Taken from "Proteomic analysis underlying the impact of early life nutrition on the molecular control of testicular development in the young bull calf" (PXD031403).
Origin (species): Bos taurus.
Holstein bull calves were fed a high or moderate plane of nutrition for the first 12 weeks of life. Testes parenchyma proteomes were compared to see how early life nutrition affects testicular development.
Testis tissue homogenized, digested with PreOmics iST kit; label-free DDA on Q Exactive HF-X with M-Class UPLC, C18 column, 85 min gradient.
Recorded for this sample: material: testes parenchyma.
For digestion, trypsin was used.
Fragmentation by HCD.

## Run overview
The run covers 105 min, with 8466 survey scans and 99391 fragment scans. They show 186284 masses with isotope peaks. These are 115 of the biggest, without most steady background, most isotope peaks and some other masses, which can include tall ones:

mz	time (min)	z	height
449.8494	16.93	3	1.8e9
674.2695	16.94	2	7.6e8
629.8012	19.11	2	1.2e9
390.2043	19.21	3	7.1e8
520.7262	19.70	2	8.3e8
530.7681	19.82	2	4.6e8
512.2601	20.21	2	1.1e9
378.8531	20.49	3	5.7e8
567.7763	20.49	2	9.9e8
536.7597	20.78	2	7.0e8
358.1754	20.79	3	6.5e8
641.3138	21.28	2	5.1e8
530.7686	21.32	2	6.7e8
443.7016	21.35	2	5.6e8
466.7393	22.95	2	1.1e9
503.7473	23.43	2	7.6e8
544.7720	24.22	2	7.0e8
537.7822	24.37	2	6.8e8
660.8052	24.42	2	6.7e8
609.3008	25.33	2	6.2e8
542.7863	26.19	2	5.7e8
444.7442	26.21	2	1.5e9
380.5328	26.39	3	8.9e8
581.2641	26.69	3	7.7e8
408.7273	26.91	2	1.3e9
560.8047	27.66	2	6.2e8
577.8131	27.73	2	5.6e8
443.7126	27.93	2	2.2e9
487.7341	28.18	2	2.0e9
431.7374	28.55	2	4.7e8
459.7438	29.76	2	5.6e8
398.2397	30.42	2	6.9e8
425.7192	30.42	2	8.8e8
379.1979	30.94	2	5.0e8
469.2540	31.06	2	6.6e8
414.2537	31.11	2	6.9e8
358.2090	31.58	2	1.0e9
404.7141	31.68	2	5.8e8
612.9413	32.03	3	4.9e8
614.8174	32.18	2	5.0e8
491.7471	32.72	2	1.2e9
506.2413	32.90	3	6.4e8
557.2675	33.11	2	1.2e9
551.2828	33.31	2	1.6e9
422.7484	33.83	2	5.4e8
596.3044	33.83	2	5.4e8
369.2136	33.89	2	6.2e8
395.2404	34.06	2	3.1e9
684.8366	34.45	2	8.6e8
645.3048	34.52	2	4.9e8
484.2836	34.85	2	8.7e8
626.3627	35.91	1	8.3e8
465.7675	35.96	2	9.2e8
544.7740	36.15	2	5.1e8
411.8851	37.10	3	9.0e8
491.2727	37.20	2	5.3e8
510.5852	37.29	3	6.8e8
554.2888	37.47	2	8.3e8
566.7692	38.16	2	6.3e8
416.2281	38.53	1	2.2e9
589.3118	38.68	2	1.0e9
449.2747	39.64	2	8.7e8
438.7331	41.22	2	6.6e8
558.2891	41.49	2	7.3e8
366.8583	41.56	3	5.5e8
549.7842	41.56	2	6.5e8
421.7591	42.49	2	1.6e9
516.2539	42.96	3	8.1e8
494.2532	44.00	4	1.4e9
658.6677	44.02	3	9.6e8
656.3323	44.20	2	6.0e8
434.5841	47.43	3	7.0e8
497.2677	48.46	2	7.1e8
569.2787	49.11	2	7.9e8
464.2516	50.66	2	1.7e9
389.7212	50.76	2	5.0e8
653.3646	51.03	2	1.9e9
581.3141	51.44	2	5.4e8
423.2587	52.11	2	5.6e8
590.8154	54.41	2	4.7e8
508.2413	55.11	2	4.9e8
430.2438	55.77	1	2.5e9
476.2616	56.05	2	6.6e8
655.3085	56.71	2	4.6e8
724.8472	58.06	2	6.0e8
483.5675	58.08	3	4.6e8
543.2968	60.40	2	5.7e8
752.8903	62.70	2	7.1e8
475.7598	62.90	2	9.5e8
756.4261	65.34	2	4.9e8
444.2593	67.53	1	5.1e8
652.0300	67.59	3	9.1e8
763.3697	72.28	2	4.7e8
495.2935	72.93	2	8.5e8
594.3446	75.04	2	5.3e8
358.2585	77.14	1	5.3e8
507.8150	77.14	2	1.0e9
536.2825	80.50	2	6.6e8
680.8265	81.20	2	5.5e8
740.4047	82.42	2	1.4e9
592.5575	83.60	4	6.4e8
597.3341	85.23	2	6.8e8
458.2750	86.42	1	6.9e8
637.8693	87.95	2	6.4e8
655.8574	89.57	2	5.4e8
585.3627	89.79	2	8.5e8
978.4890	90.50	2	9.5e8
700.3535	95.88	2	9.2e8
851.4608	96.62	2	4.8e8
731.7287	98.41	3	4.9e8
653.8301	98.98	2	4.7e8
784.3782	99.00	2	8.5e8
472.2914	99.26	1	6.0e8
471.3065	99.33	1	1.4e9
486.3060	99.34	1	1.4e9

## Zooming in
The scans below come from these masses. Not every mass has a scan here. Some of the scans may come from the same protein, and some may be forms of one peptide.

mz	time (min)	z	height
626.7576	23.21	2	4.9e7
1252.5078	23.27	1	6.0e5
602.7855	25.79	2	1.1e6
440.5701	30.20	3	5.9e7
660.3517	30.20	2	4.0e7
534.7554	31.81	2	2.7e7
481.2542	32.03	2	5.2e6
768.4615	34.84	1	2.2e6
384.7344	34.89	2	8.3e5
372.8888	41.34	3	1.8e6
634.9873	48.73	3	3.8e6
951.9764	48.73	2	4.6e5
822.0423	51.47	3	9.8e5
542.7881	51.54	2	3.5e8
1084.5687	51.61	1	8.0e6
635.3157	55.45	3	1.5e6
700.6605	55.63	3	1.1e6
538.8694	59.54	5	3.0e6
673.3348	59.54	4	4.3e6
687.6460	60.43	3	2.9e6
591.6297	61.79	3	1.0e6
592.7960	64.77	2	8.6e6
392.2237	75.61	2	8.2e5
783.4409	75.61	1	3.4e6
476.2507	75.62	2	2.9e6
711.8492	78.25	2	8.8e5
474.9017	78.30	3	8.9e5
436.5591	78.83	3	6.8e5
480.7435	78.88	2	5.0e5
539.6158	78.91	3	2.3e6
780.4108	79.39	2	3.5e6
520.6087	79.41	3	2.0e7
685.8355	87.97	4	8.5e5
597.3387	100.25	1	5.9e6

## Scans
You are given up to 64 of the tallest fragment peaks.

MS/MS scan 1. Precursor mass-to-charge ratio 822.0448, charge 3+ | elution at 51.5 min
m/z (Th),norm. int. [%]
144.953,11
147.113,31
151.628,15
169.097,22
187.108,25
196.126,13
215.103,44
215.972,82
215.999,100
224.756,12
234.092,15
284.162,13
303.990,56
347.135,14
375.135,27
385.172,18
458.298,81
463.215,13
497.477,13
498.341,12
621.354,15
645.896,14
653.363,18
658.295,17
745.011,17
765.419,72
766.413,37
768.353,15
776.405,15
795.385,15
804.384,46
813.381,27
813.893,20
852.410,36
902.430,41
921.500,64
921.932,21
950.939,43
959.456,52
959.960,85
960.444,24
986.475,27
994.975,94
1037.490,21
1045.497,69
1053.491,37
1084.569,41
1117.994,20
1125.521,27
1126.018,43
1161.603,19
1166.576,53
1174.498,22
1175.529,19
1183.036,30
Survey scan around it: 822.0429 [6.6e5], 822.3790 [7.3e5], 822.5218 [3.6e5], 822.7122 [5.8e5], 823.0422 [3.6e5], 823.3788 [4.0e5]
Rank 1: VDC(cam)TANTN(deam)TC(cam)NKYGVSGYPTLK
Confidence: 50%
Alternative assignments: VDC(cam)TANTNTC(cam)N(deam)KYGVSGYPTLK (prob. 35%); VDC(cam)TAN(deam)TNTC(cam)NKYGVSGYPTLK (prob. 5%)
Source protein: Protein disulfide-isomerase A3 (PDIA3, P38657)
Labelled peaks, assuming the first: y1 = 147.113; a2 = 187.108; b2 = 215.103; a3 = 347.135; b3 = 375.135; y4 = 458.298; y5 = 621.354; y7 = 765.419; y16 2+ = 902.430; y9 = 921.500; y17-NH3 2+ = 950.939; y17 2+ = 959.456; y17 2+ M+1 = 959.960; y18-NH3 2+ = 986.475; y18 2+ = 994.975; y19 2+ = 1045.497; y10 = 1084.569; y20 2+ = 1125.521; y20 2+ M+1 = 1126.018; y21-NH3 2+ = 1174.498; y21 2+ = 1183.036

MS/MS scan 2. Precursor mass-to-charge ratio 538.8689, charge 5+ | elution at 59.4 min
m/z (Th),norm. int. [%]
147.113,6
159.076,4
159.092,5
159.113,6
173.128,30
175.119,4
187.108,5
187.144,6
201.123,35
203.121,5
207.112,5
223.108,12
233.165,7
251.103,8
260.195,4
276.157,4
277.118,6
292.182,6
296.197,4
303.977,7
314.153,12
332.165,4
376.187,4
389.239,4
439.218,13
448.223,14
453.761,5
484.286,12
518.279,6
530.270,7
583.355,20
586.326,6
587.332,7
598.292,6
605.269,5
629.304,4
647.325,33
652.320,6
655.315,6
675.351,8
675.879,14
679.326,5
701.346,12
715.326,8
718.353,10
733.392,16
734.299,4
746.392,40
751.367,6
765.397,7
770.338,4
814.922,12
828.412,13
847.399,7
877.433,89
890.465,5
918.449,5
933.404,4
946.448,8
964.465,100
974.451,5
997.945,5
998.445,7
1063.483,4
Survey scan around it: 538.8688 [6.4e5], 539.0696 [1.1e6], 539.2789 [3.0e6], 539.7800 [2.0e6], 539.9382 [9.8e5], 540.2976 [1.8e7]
Rank 1: IFRDGEESGAYDGPRTADGIVSHLK
Confidence: 90%
Source protein: Protein disulfide-isomerase A3 (PDIA3, P38657)
Labelled peaks: y1 = 147.113; a2 = 233.165; y2 = 260.195; y5 2+ = 292.182; y4 = 484.286; y5 = 583.355; y13 2+ = 675.879; y20 3+ = 701.346; b6 = 718.353; y14 2+ = 733.392; y15 2+ = 814.922; b7 = 847.399; b19 2+ = 997.945; b19 2+ M+1 = 998.445
Looks chimeric with: ISMVEELEK, 2+, precursor 539.28. Ions: b2 = 201.123; y2 = 276.157; b3 = 332.165; y3 = 389.239; y4 = 518.279; y5 = 647.325; y6 = 746.392; y7 = 877.433; y8 = 964.465

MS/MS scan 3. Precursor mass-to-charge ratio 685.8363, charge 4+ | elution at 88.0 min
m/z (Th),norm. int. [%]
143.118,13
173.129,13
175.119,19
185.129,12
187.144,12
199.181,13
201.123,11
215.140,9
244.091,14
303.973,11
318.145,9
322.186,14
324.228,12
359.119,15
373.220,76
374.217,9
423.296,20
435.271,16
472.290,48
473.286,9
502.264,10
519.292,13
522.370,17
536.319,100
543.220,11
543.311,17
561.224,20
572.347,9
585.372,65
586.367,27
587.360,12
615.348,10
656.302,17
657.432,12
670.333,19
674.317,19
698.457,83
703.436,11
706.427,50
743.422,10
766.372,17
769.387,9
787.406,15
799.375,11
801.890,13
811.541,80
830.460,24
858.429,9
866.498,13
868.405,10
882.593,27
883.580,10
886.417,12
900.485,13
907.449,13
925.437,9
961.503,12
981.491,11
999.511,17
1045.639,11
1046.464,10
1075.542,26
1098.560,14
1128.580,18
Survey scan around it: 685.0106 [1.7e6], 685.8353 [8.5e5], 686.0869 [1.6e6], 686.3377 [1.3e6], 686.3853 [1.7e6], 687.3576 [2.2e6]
Rank 1: FAHTNVESLVNKYDDDGEGITLFR
Confidence: 90%
Source protein: Protein disulfide-isomerase A3 (PDIA3, P38657)
Labelled peaks: y1 = 175.119; internal-GEG = 244.091; y2 = 322.186; internal-DGEG = 359.119; y3 = 435.271; y4-NH3 = 519.292; y4 = 536.319; b6 = 670.333; y6 = 706.427; b7 = 799.375; b8-H2O = 868.405; b9-H2O = 981.491; b19 2+ = 1046.464; b10 = 1098.560

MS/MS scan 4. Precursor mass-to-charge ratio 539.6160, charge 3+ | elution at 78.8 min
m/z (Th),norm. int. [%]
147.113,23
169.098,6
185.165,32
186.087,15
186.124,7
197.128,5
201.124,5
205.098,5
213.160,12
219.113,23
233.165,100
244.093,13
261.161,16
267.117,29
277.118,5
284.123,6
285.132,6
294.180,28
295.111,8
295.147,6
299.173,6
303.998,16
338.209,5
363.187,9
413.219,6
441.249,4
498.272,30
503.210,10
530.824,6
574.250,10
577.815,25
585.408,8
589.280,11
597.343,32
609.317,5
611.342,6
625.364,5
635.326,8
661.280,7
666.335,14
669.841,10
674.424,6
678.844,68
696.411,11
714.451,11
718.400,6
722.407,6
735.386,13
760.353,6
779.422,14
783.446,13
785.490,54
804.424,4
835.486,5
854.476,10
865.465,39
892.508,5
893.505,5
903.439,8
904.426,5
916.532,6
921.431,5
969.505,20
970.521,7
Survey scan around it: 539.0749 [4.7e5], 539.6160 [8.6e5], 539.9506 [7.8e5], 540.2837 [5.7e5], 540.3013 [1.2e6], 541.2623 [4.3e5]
Rank 1: FISDK(cam)DASVVGFFK
Confidence: 90%
Source protein: Protein disulfide-isomerase A3 (PDIA3, P38657)
Labelled peaks: y1 = 147.113; internal-IS = 201.124; internal-GF = 205.098; a2 = 233.165; b2 = 261.161; y2 = 294.180; internal-FF = 295.147; y5 2+ = 299.173; y3 = 441.249; y4 = 498.272; internal-SDK(cam)D = 503.210; y10 2+ = 577.815; y5 = 597.343; y11 2+ = 635.326; y12-H2O 2+ = 669.841; y12 2+ = 678.844; y6 = 696.411; y13 2+ = 735.386; y7 = 783.446; y8 = 854.476; b8 = 921.431; y9 = 969.505

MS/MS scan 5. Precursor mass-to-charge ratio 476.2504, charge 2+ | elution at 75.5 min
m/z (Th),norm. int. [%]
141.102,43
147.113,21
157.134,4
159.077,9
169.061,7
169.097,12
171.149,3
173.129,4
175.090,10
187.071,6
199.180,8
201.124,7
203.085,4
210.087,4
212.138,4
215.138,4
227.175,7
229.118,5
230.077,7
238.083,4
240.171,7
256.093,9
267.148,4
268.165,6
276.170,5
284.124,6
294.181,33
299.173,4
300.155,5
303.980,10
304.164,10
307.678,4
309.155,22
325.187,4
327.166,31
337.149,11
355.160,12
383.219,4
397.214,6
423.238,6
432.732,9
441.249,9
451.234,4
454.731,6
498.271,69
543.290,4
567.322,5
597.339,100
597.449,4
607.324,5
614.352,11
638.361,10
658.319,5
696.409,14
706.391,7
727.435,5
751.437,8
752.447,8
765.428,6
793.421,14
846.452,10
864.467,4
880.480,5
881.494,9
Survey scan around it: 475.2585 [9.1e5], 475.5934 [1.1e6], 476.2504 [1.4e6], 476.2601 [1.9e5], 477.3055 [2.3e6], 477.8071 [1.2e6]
Against scan 4, the neutral mass is about 665.34 Da lighter. The peaks in common include that scan's y1, y2, y3, y4, y5, y5 2+ and y6. Shifted by that mass: that scan's b8 to 256.093 (b3 here).
Rank 1: DAS(-h2o)VVGFFK
Confidence: 85%
Alternative assignments: D(-h2o)ASVVGFFK (prob. 5%)
Source protein: Protein disulfide-isomerase A3 (PDIA3, P38657)
Labelled peaks, assuming the first: internal-S(-h2o)V-CO = 141.102; y1 = 147.113; a2 = 159.077; b2-H2O = 169.061; internal-S(-h2o)V = 169.097; b2 = 187.071; b3-H2O = 238.083; b3 = 256.093; internal-S(-h2o)VV = 268.165; y2-H2O = 276.170; y2 = 294.181; y5 2+ = 299.173; internal-VGF = 304.164; internal-S(-h2o)VVG = 325.187; a4 = 327.166; b4-H2O = 337.149; b4 = 355.160; y7 2+ = 383.219; y3-H2O = 423.238; y3 = 441.249; internal-VGFF = 451.234; y4 = 498.271; y5 = 597.339; b7 = 658.319; y6 = 696.409; y7 = 765.428

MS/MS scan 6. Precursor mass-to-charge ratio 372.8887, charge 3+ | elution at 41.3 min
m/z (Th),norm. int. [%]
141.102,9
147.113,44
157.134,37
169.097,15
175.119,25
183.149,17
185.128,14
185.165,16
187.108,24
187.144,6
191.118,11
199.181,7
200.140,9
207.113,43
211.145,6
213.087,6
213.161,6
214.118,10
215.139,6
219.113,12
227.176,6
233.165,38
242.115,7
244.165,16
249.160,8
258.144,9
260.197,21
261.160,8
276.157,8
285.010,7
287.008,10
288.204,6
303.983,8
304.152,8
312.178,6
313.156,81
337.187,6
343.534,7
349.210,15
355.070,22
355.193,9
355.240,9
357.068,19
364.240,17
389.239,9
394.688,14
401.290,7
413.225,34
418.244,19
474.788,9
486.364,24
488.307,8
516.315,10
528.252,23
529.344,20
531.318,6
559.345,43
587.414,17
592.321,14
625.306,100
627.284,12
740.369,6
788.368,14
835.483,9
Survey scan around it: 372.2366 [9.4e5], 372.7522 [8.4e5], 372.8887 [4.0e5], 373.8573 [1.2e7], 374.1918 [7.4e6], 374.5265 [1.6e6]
Rank 1: APIGGINHLPK
Confidence: 90%
Source protein: E3 ubiquitin-protein ligase RNF213 (LOC509283, A0A3Q1LV49)
Labelled peaks: a2 = 141.102; y1 = 147.113; b2 = 169.097; y2 = 244.165; y10 3+ = 349.210; y8 2+ = 418.244; y9 2+ = 474.788; y8 = 835.483

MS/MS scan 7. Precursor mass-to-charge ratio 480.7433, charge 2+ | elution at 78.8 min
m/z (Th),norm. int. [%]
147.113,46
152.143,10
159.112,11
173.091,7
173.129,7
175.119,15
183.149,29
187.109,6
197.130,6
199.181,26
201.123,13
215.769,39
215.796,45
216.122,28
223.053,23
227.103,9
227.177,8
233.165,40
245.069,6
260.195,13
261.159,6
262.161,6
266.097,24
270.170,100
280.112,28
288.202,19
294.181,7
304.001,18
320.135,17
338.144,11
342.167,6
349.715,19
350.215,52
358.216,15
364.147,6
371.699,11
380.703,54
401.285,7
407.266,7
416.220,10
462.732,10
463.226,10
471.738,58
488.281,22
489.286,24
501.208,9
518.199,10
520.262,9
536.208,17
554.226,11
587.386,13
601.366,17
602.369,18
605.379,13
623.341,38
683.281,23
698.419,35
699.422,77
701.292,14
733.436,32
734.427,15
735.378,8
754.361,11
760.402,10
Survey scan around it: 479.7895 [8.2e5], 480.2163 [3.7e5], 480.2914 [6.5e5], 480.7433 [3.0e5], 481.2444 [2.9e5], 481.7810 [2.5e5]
Rank 1: EAHSEFLK
Confidence: 99%
Source protein: Protein disulfide-isomerase A3 (PDIA3, P38657)
Labelled peaks: y1 = 147.113; a2 = 173.091; y2 = 260.195; b3-H2O = 320.135; b3 = 338.144; y6-H2O 2+ = 371.699; y6 2+ = 380.703; y3 = 407.266; y7 2+ = 416.220; precursor-H2O 2+ = 471.738; internal-HSEF = 501.208; b5-H2O = 536.208; b5 = 554.226; y5 = 623.341; b6-H2O = 683.281; b6 = 701.292; y6 = 760.402

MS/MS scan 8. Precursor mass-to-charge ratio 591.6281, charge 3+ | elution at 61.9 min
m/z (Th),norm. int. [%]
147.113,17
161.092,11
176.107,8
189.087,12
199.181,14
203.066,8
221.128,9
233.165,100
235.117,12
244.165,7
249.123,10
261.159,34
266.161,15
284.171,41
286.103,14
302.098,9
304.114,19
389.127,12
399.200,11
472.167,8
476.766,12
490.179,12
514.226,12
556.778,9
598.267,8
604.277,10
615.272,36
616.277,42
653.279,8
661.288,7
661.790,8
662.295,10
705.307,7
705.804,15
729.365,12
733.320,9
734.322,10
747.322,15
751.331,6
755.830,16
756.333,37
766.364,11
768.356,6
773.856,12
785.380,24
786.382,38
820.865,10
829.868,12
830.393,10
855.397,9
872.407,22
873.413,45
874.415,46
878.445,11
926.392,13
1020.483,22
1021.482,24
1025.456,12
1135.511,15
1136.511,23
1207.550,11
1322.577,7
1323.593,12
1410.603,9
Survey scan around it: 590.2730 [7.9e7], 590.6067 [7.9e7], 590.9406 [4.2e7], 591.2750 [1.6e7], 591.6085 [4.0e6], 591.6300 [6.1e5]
Rank 1: LLTSHDC(cam)ELLESEVK
Confidence: 60%
Source protein: E3 ubiquitin-protein ligase RNF213 (LOC509283, A0A3Q1LV49), if the peptide is right
Labelled peaks: y1 = 147.113; a2 = 199.181; y13 2+ = 773.856; y14 2+ = 830.393

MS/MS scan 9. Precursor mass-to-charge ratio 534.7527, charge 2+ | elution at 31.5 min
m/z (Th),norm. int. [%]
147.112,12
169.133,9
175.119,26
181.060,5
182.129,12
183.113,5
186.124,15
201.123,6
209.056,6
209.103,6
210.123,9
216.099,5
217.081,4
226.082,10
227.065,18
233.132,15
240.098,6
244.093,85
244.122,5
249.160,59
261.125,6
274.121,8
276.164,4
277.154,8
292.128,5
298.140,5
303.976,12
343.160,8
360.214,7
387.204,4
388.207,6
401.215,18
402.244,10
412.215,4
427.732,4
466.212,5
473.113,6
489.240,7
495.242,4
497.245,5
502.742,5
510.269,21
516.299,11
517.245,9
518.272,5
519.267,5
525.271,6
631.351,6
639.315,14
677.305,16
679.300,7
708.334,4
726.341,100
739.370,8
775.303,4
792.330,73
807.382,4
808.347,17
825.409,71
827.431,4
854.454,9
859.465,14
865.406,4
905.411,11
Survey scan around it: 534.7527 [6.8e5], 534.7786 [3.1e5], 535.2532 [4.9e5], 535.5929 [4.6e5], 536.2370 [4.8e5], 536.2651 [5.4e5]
Rank 1: DQVSESFTR
Confidence: 99%
Source protein: E3 ubiquitin-protein ligase RNF213 (LOC509283, A0A3Q1LV49)
Labelled peaks: y1 = 175.119; a2 = 216.099; internal-SE = 217.081; b2-H2O = 226.082; b2-NH3 = 227.065; b2 = 244.093; y2 = 276.164; b3 = 343.160; y4 = 510.269; y5 = 639.315; y6-H2O = 708.334; y6 = 726.341; y7 = 825.409

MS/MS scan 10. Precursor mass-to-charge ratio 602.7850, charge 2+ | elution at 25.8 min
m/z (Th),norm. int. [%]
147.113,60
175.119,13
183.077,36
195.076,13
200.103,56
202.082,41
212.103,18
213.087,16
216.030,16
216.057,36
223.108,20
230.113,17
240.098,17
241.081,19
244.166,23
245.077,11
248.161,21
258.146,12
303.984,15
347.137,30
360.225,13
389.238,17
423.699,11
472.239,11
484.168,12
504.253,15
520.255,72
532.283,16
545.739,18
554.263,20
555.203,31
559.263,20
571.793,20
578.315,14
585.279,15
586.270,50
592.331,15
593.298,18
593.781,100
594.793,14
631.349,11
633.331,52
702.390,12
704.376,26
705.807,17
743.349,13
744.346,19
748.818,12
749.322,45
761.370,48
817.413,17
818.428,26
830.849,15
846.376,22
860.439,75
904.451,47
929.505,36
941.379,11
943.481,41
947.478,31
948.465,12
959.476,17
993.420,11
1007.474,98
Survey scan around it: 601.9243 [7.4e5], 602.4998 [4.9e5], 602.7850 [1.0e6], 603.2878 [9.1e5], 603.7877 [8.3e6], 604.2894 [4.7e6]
Rank 1: QEENAIC(cam)NVK
Confidence: 99%
Source protein: E3 ubiquitin-protein ligase RNF213 (LOC509283, A0A3Q1LV49)
Labelled peaks: y1 = 147.113; a2 = 230.113; b2-H2O = 240.098; b2-NH3 = 241.081; y3 = 360.225; b4-NH3 = 484.168; y4 = 520.255; b5-NH3 = 555.203; precursor-H2O 2+ = 593.781; y6 = 704.376; y7 = 818.428; b8-H2O = 941.379

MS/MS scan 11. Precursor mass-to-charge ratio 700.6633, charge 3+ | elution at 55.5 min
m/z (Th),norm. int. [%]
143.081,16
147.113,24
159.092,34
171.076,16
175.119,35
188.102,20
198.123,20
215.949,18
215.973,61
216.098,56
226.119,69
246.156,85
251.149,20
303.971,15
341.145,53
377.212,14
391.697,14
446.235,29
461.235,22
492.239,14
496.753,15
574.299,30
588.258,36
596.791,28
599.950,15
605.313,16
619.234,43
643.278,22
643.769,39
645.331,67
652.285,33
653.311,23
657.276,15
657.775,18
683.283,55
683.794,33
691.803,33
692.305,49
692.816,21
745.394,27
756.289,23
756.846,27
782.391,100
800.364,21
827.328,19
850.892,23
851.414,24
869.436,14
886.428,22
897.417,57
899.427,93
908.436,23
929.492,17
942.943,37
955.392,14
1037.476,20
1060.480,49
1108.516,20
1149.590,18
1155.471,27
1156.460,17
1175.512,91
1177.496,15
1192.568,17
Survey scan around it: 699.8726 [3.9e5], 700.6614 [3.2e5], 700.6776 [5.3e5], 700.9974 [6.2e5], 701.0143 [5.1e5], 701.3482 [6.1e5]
Rank 1: NTSPTSGPEHDMQILDTTR
Confidence: 99%
Source protein: E3 ubiquitin-protein ligase RNF213 (LOC509283, A0A3Q1LV49)
Labelled peaks: y1 = 175.119; a2 = 188.102; b2 = 216.098; y3 = 377.212; y4 = 492.239; b6 = 588.258; y16 3+ = 599.950; y5 = 605.313; b12-NH3 2+ = 619.234; b13-NH3 2+ = 683.283; y13 2+ = 756.846; y14 2+ = 800.364; y15 2+ = 850.892; y16 2+ = 899.427; y17 2+ = 942.943

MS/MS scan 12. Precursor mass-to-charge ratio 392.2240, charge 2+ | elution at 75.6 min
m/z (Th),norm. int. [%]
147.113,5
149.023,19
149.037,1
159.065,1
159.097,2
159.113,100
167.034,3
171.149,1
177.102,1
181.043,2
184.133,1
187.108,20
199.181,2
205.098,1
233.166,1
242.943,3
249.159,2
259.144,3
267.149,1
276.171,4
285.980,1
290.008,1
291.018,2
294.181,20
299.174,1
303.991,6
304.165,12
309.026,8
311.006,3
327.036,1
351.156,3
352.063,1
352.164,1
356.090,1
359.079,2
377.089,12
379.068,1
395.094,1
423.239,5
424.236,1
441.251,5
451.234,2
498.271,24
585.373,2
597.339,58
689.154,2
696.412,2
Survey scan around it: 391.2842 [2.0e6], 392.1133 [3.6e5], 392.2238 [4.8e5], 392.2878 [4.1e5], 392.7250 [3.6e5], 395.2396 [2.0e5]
Compared with scan 4, this peptide measures about 833.39 Da lighter. The peaks in common include scan 4's y1, y2, y3, y4, y5, y5 2+ and y6.
Rank 1: SVVGFFK
Confidence: 99%
Source protein: Protein disulfide-isomerase A3 (PDIA3, P38657)
Labelled peaks: y1 = 147.113; a2 = 159.113; internal-GF-CO = 177.102; b2 = 187.108; internal-GF = 205.098; y2-H2O = 276.171; y2 = 294.181; y5 2+ = 299.174; internal-VGF = 304.165; internal-GFF = 352.164; y3-H2O = 423.239; y3 = 441.251; internal-VGFF = 451.234; y4 = 498.271; y5 = 597.339; y6 = 696.412

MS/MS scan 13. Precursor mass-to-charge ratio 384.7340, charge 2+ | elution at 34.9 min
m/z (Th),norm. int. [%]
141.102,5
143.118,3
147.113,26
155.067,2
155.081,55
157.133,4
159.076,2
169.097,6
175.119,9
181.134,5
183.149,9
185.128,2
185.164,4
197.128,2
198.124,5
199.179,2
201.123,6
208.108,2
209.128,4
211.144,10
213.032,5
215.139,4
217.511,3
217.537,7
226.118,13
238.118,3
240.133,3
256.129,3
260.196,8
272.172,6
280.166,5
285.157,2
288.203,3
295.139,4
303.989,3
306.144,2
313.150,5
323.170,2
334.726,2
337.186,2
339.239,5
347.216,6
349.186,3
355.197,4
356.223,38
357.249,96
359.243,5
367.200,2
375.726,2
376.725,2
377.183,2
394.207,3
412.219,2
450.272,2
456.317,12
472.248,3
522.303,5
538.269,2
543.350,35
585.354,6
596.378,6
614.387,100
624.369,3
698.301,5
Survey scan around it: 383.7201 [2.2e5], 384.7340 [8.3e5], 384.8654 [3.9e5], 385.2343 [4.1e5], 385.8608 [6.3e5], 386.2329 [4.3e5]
Rank 1: GPASVPLK
Confidence: 99%
Source protein: Protein disulfide-isomerase A3 (PDIA3, P38657)
Labelled peaks: internal-PA-CO = 141.102; y1 = 147.113; b2 = 155.081; internal-AS = 159.076; internal-PA = 169.097; internal-PL-CO = 183.149; internal-VP = 197.128; a3 = 198.124; b3-H2O = 208.108; internal-PL = 211.144; b3 = 226.118; internal-PAS-H2O = 238.118; internal-PAS = 256.129; y2 = 260.196; a4 = 285.157; b4-H2O = 295.139; b4 = 313.150; y3-H2O = 339.239; y7-H2O 2+ = 347.216; internal-PASV = 355.197; y7 2+ = 356.223; y3 = 357.249; precursor-H2O 2+ = 375.726; b5-H2O = 394.207; b5 = 412.219; y4 = 456.317; y5 = 543.350; y6-H2O = 596.378; y6 = 614.387

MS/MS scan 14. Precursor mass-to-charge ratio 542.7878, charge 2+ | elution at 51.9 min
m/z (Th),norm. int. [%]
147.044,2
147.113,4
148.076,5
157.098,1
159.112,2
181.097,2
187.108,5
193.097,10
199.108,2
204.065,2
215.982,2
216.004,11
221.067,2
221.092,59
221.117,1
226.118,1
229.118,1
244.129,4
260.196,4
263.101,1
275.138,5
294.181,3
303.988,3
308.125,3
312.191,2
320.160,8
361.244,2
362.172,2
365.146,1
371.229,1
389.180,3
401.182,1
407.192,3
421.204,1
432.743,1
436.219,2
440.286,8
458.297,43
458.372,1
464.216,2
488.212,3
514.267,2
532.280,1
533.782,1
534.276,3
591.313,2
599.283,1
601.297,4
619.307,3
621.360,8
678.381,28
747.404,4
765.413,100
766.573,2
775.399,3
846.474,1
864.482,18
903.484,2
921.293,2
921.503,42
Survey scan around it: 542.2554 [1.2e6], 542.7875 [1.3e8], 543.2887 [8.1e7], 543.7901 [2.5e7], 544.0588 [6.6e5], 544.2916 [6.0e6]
Rank 1: YGVSGYPTLK
Confidence: 99%
Source protein: Protein disulfide-isomerase A3 (PDIA3, P38657)
Labelled peaks: y1 = 147.113; internal-GV = 157.098; internal-VS-CO = 159.112; internal-PT-H2O = 181.097; internal-VS = 187.108; a2 = 193.097; internal-PT = 199.108; b2 = 221.092; internal-GVS-H2O = 226.118; internal-GVS = 244.129; y2 = 260.196; internal-PTL-H2O = 294.181; internal-SGY = 308.125; internal-PTL = 312.191; b3 = 320.160; y3 = 361.244; internal-YPT = 362.172; b4-H2O = 389.180; b4 = 407.192; y8 2+ = 432.743; a5 = 436.219; y4-H2O = 440.286; y4 = 458.297; b5 = 464.216; precursor-H2O 2+ = 533.782; precursor-NH3 2+ = 534.276; y5 = 621.360; y6 = 678.381; y7-H2O = 747.404; y7 = 765.413; y8-H2O = 846.474; y8 = 864.482; y9-H2O = 903.484; y9 = 921.503

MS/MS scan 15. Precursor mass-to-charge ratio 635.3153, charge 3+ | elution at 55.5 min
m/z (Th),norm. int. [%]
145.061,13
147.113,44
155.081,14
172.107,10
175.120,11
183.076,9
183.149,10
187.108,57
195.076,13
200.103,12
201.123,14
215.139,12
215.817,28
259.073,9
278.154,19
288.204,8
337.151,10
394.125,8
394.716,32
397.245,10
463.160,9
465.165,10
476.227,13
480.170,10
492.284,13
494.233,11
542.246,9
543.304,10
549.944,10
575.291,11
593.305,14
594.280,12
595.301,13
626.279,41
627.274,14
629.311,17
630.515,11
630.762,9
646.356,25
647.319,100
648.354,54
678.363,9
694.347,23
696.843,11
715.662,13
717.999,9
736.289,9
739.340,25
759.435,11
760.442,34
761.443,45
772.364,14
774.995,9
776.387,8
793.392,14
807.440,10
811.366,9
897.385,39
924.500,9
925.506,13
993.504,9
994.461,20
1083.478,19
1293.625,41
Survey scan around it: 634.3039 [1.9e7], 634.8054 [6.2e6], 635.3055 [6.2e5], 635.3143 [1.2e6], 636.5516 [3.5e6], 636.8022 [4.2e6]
Rank 1: QAGPASVPLK(cm)SEEEFEK
Confidence: 40%
Source protein: Protein disulfide-isomerase A3 (PDIA3, P38657), if the peptide is right
Labelled peaks: y1 = 147.113; a2 = 172.107; b2-NH3 = 183.076; b2 = 200.103; b4-NH3 = 337.151; internal-PLK(cm) = 397.245; b6-H2O = 494.233; y8 2+ = 542.246; y14 3+ = 549.944; b7-H2O = 593.305; precursor-H2O 3+ = 629.311; y10 2+ = 647.319; y11 2+ = 696.843; y7 = 897.385; y8 = 1083.478; y10 = 1293.625

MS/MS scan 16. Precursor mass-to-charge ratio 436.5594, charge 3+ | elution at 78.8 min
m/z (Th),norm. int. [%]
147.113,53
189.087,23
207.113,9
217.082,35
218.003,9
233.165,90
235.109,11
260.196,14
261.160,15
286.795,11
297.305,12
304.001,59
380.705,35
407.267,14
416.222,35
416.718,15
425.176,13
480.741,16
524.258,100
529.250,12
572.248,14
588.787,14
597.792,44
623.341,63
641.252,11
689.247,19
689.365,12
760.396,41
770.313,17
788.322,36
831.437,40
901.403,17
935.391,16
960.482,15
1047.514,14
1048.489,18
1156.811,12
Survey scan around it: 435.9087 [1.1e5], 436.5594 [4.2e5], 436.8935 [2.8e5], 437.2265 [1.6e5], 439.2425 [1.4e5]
Against scan 7, this peptide measures about 347.18 Da heavier. Recurring here: that scan's y1, y2, y3, y5, y6, y6 2+ and y7 2+. Shifted by that mass: that scan's b5 to 901.403 (b8 here), b6 to 1048.489 (b9 here).
Rank 1: LFSEAHSEFLK
Confidence: 99%
Source protein: Protein disulfide-isomerase A3 (PDIA3, P38657)
Labelled peaks: y1 = 147.113; internal-SE-CO = 189.087; internal-FS-CO = 207.113; internal-SE = 217.082; a2 = 233.165; internal-FS = 235.109; y2 = 260.196; b2 = 261.160; y6 2+ = 380.705; y3 = 407.267; y7 2+ = 416.222; internal-SEAH = 425.176; y8 2+ = 480.741; y9 2+ = 524.258; y10-H2O 2+ = 588.787; y10 2+ = 597.792; y5 = 623.341; y6 = 760.396; y7 = 831.437; b8 = 901.403; y8 = 960.482; y9 = 1047.514; b9 = 1048.489

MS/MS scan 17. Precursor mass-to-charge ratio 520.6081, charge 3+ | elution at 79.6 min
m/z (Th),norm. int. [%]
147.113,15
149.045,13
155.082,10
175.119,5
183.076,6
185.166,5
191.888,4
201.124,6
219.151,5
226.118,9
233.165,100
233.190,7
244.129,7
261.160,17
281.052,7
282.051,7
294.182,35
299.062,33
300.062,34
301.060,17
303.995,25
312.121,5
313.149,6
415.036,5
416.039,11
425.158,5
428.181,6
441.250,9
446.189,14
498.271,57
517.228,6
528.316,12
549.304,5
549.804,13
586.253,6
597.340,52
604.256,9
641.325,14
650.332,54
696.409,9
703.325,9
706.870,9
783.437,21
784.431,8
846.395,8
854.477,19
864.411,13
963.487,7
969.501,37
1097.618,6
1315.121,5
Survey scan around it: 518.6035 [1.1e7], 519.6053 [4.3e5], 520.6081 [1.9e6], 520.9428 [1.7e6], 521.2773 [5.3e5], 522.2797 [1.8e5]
Compared with scan 4, this peptide measures about 57.02 Da lighter. Recurring here: that scan's y2, y3, y4, y5, y6, y7, y8 and y9. Shifted by that mass, divided by the ion's charge: that scan's b8 to 864.411, y10 2+ to 549.304, y12 2+ to 650.332, y13 2+ to 706.870.
Rank 1: FISDKDASVVGFFK
Confidence: 99%
Source protein: Protein disulfide-isomerase A3 (PDIA3, P38657)
Labelled peaks: y1 = 147.113; internal-IS = 201.124; a2 = 233.165; internal-DK = 244.129; b2 = 261.160; y2 = 294.182; y3 = 441.250; internal-SDKD = 446.189; y4 = 498.271; y10 2+ = 549.304; y5 = 597.340; y12-H2O 2+ = 641.325; y12 2+ = 650.332; y6 = 696.409; y13 2+ = 706.870; y7 = 783.437; b8-H2O = 846.395; y8 = 854.477; b8 = 864.411; b9 = 963.487; y9 = 969.501

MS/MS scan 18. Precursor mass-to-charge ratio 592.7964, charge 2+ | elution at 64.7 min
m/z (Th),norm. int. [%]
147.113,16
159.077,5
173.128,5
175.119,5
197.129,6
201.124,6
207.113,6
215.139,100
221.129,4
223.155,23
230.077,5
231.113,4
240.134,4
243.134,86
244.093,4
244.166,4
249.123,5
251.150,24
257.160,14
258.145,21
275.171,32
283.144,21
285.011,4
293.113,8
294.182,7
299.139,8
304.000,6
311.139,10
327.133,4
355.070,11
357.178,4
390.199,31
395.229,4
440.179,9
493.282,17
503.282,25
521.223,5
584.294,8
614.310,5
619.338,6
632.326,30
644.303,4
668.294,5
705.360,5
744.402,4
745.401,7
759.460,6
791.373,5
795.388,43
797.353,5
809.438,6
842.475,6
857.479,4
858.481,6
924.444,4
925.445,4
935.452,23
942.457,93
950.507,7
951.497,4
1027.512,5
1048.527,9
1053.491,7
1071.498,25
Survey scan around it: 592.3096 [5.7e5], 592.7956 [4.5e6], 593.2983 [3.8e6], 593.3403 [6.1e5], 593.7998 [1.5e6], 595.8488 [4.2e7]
Rank 1: IEFYELDQK
Confidence: 99%
Source protein: Phosphomannomutase 2 (PMM2, Q3SZJ9)
Labelled peaks: y1 = 147.113; a2 = 215.139; b2 = 243.134; internal-DQ = 244.093; y2-H2O = 257.160; y2-NH3 = 258.145; y2 = 275.171; internal-FY-CO = 283.144; internal-YE = 293.113; internal-FY = 311.139; internal-LDQ = 357.178; b3 = 390.199; internal-EFY = 440.179; y4 = 503.282; internal-YELD = 521.223; y5-H2O = 614.310; y5 = 632.326; b6 = 795.388; y7-H2O = 924.444; y7-H2O M+1 = 925.445; y7 = 942.457; y8-H2O = 1053.491; y8 = 1071.498

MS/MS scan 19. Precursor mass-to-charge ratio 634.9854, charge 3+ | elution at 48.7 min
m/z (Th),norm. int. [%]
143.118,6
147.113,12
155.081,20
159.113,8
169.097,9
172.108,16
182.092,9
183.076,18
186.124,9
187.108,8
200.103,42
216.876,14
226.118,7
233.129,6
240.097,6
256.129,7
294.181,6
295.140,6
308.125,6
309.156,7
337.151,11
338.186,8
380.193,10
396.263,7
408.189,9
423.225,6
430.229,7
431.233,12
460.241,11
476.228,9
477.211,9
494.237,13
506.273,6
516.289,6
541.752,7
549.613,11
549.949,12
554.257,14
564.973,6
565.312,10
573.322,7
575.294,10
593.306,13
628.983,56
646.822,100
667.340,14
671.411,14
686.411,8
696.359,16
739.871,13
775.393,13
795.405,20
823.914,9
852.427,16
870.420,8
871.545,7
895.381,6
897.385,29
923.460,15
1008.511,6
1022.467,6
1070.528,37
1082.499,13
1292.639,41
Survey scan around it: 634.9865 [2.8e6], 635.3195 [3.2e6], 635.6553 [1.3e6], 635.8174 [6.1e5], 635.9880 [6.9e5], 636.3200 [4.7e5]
Rank 1: QAGPASVPLK(cam)SEEEFEK
Confidence: 90%
Source protein: Protein disulfide-isomerase A3 (PDIA3, P38657)
Labelled peaks: y1 = 147.113; internal-GP = 155.081; internal-SV-CO = 159.113; internal-PA = 169.097; a2 = 172.108; b2-H2O = 182.092; b2-NH3 = 183.076; internal-SV = 187.108; b2 = 200.103; internal-AGP = 226.118; b3-NH3 = 240.097; internal-PAS = 256.129; b4-NH3 = 337.151; internal-PLK(cam) = 396.263; b5-NH3 = 408.189; y3 = 423.225; b6-H2O = 494.237; y8 2+ = 541.752; y14 3+ = 549.613; y14 3+ M+1 = 549.949; b7-H2O = 593.306; precursor-H2O 3+ = 628.983; y10 2+ = 646.822; b13-H2O 2+ = 667.340; y11 2+ = 696.359; y12 2+ = 739.871; y13 2+ = 775.393; y14 2+ = 823.914; y15 2+ = 852.427; y7 = 897.385; y8 = 1082.499; y10 = 1292.639

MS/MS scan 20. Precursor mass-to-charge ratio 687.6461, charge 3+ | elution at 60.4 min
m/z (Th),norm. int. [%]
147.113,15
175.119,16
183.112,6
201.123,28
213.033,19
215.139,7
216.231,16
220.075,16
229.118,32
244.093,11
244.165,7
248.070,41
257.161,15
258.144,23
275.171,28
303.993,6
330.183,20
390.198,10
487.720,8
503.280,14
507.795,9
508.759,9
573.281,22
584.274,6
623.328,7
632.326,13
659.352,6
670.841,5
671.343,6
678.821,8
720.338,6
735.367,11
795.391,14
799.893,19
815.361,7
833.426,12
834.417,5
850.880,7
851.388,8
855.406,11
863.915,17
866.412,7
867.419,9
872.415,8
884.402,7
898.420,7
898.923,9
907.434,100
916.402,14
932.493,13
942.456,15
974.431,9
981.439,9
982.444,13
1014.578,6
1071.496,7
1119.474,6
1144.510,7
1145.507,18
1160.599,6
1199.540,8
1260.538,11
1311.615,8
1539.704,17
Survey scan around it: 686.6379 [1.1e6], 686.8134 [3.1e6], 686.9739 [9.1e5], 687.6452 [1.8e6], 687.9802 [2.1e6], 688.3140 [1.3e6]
Compared with scan 18, the neutral mass is about 876.34 Da heavier. The peaks in common include scan 18's y1, y2, y4, y5, y7 and y8. Moved by the same mass: scan 18's b2 to 1119.474 (b9 here).
Rank 1: SC(cam)SQEERIEFYELDQK
Confidence: 99%
Source protein: Phosphomannomutase 2 (PMM2, Q3SZJ9)
Labelled peaks: y1 = 147.113; internal-LD-CO = 201.123; a2 = 220.075; internal-LD = 229.118; internal-DQ = 244.093; b2 = 248.070; y2-H2O = 257.161; y2-NH3 = 258.144; y2 = 275.171; y3 = 390.198; y4 = 503.280; y5 = 632.326; y10 2+ = 670.841; y10 2+ M+1 = 671.343; y11 2+ = 735.367; y6 = 795.391; y12 2+ = 799.893; y13-NH3 2+ = 855.406; y13 2+ = 863.915; y14-H2O 2+ = 898.420; y14-NH3 2+ = 898.923; y14 2+ = 907.434; y7 = 942.456; y8 = 1071.496; b9 = 1119.474
Looks chimeric with: ITEVVLEEDVTK, 2+, precursor 687.87. Ions: b2 = 215.139; y6 = 720.338; y7 = 833.426; y8 = 932.493; y10 = 1160.599

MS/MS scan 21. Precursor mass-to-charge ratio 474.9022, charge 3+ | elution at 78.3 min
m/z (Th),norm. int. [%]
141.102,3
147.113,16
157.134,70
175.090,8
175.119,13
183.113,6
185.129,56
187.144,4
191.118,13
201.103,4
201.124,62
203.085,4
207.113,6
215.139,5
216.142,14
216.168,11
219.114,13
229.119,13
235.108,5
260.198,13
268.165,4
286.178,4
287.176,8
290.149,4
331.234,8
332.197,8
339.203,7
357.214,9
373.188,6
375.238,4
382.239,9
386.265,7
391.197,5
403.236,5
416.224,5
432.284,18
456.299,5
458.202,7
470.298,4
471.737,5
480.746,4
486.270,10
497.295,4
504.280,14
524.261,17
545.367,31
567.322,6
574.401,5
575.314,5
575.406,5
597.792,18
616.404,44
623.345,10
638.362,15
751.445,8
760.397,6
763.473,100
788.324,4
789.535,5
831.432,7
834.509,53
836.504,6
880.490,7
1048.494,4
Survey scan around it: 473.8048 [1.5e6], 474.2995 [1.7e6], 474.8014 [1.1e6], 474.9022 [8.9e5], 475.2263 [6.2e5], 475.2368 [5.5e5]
Compared with scan 16, this peptide measures about 115.03 Da heavier. Shared peaks include scan 16's y2, y5, y6, y7, y7 2+, y8 2+, y9 2+ and y10 2+.
Rank 1: DLFSEAHSEFLK
Confidence: 99%
Source protein: Protein disulfide-isomerase A3 (PDIA3, P38657)
Labelled peaks: y1 = 147.113; a2 = 201.124; b2 = 229.119; y2 = 260.198; y7 2+ = 416.224; y8-H2O 2+ = 471.737; y8 2+ = 480.746; y9 2+ = 524.261; y10 2+ = 597.792; y5 = 623.345; y6 = 760.397; y7 = 831.432

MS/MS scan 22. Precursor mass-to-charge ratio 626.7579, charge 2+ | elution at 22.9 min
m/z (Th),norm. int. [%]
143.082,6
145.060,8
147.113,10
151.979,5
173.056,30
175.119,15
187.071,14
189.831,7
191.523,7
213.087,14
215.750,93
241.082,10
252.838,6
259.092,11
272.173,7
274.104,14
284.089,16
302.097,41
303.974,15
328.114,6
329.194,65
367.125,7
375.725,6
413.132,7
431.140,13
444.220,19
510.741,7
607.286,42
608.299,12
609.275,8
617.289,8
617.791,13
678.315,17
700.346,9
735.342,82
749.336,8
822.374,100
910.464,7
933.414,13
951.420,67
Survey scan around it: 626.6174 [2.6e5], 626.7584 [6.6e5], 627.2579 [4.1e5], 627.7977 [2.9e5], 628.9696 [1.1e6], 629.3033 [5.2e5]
Rank 1: DGEESGAYDGPR
Confidence: 99%
Source protein: Protein disulfide-isomerase A3 (PDIA3, P38657)
Labelled peaks: a2 = 145.060; b2 = 173.056; y1 = 175.119; internal-GE = 187.071; internal-EE-H2O = 241.082; internal-EE = 259.092; y2 = 272.173; a3 = 274.104; b3-H2O = 284.089; b3 = 302.097; y3 = 329.194; b4-H2O = 413.132; b4 = 431.140; y4 = 444.220; y5 = 607.286; y6 = 678.315; y7 = 735.342; y8 = 822.374; y9-H2O = 933.414; y9 = 951.420

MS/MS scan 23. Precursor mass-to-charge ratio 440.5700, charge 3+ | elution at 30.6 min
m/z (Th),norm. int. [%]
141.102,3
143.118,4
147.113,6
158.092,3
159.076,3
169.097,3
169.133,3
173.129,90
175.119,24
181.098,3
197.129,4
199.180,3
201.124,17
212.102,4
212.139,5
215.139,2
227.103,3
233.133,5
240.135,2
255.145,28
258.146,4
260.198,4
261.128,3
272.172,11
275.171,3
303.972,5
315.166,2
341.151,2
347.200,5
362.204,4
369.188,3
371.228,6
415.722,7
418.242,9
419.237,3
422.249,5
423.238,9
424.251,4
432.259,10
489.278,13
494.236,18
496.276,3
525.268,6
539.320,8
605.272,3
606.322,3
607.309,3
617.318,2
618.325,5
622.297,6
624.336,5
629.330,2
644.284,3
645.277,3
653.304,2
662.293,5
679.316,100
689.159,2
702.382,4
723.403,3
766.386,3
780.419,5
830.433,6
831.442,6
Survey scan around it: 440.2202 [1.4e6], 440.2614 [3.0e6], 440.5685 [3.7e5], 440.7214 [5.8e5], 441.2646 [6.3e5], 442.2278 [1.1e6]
Rank 1: KLAPEYEAAATR
Confidence: 90%
Source protein: Protein disulfide-isomerase A3 (PDIA3, P38657)
Labelled peaks: y1-NH3 = 158.092; y1 = 175.119; b4-NH3 2+ = 197.129; y3 = 347.200; y4 = 418.242; y5 = 489.278; b5 = 539.320; y6 = 618.325; b6 = 702.382
Looks chimeric with: TGVQFTTK, 2+, precursor 441.24. Ions: y1 = 147.113; b2 = 159.076; b3 = 258.146; y4 = 496.276; y5 = 624.336; y6 = 723.403

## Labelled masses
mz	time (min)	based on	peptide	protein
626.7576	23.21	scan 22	DGEESGAYDGPR	PDIA3
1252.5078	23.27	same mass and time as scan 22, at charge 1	DGEESGAYDGPR	PDIA3
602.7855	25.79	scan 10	QEENAIC(cam)NVK	E3 ubiquitin-protein ligase RNF213 (A0A3Q1LV49)
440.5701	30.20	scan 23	KLAPEYEAAATR	PDIA3
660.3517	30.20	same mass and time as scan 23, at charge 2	KLAPEYEAAATR	PDIA3
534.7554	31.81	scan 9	DQVSESFTR	E3 ubiquitin-protein ligase RNF213 (A0A3Q1LV49)
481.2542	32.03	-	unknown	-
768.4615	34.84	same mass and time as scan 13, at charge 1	GPASVPLK	PDIA3
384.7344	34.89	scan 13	GPASVPLK	PDIA3
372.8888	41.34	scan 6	APIGGINHLPK	E3 ubiquitin-protein ligase RNF213 (A0A3Q1LV49)
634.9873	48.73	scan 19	QAGPASVPLK(cam)SEEEFEK	PDIA3
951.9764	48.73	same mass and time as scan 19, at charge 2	QAGPASVPLK(cam)SEEEFEK	PDIA3
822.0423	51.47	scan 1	VDC(cam)TANTN(deam)TC(cam)NKYGVSGYPTLK (site uncertain)	PDIA3
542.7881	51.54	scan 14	YGVSGYPTLK	PDIA3
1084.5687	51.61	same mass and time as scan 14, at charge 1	YGVSGYPTLK	PDIA3
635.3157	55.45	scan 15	QAGPASVPLK(cm)SEEEFEK (only a guess)	PDIA3, if the peptide is right
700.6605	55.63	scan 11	NTSPTSGPEHDMQILDTTR	E3 ubiquitin-protein ligase RNF213 (A0A3Q1LV49)
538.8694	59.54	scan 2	IFRDGEESGAYDGPRTADGIVSHLK	PDIA3
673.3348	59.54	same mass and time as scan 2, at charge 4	IFRDGEESGAYDGPRTADGIVSHLK	PDIA3
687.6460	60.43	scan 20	SC(cam)SQEERIEFYELDQK	PMM2
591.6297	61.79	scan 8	LLTSHDC(cam)ELLESEVK (uncertain)	E3 ubiquitin-protein ligase RNF213 (A0A3Q1LV49), if the peptide is right
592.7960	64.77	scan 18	IEFYELDQK	PMM2
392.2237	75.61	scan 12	SVVGFFK	PDIA3
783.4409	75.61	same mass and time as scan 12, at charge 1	SVVGFFK	PDIA3
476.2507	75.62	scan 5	DAS(-h2o)VVGFFK (site uncertain)	PDIA3
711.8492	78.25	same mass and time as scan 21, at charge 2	DLFSEAHSEFLK	PDIA3
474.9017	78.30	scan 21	DLFSEAHSEFLK	PDIA3
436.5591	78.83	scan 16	LFSEAHSEFLK	PDIA3
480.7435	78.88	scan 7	EAHSEFLK	PDIA3
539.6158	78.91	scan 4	FISDK(cam)DASVVGFFK	PDIA3
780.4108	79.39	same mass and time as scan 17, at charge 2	FISDKDASVVGFFK	PDIA3
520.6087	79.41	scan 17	FISDKDASVVGFFK	PDIA3
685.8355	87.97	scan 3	FAHTNVESLVNKYDDDGEGITLFR	PDIA3
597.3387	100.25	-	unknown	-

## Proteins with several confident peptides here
- Scans 1, 2, 3, 4, 5, 7, 12, 13, 14, 16, 17, 19, 21, 22 and 23: 14 peptides of Protein disulfide-isomerase A3 (PDIA3, P38657). These scans cover residues 62-73, 83-129, 131-173 and 184-207 of its 505 residues. Scan 15 may belong here too.
- Scans 6, 9, 10 and 11: 4 peptides of E3 ubiquitin-protein ligase RNF213 (LOC509283, A0A3Q1LV49). These scans cover residues 3552-3570, 3625-3634, 4014-4022 and 4557-4567 of its 5229 residues. Scan 8 may belong here too.
- Scans 18 and 20: 2 peptides of Phosphomannomutase 2 (PMM2, Q3SZJ9). These scans cover residues 135-150 of its 246 residues.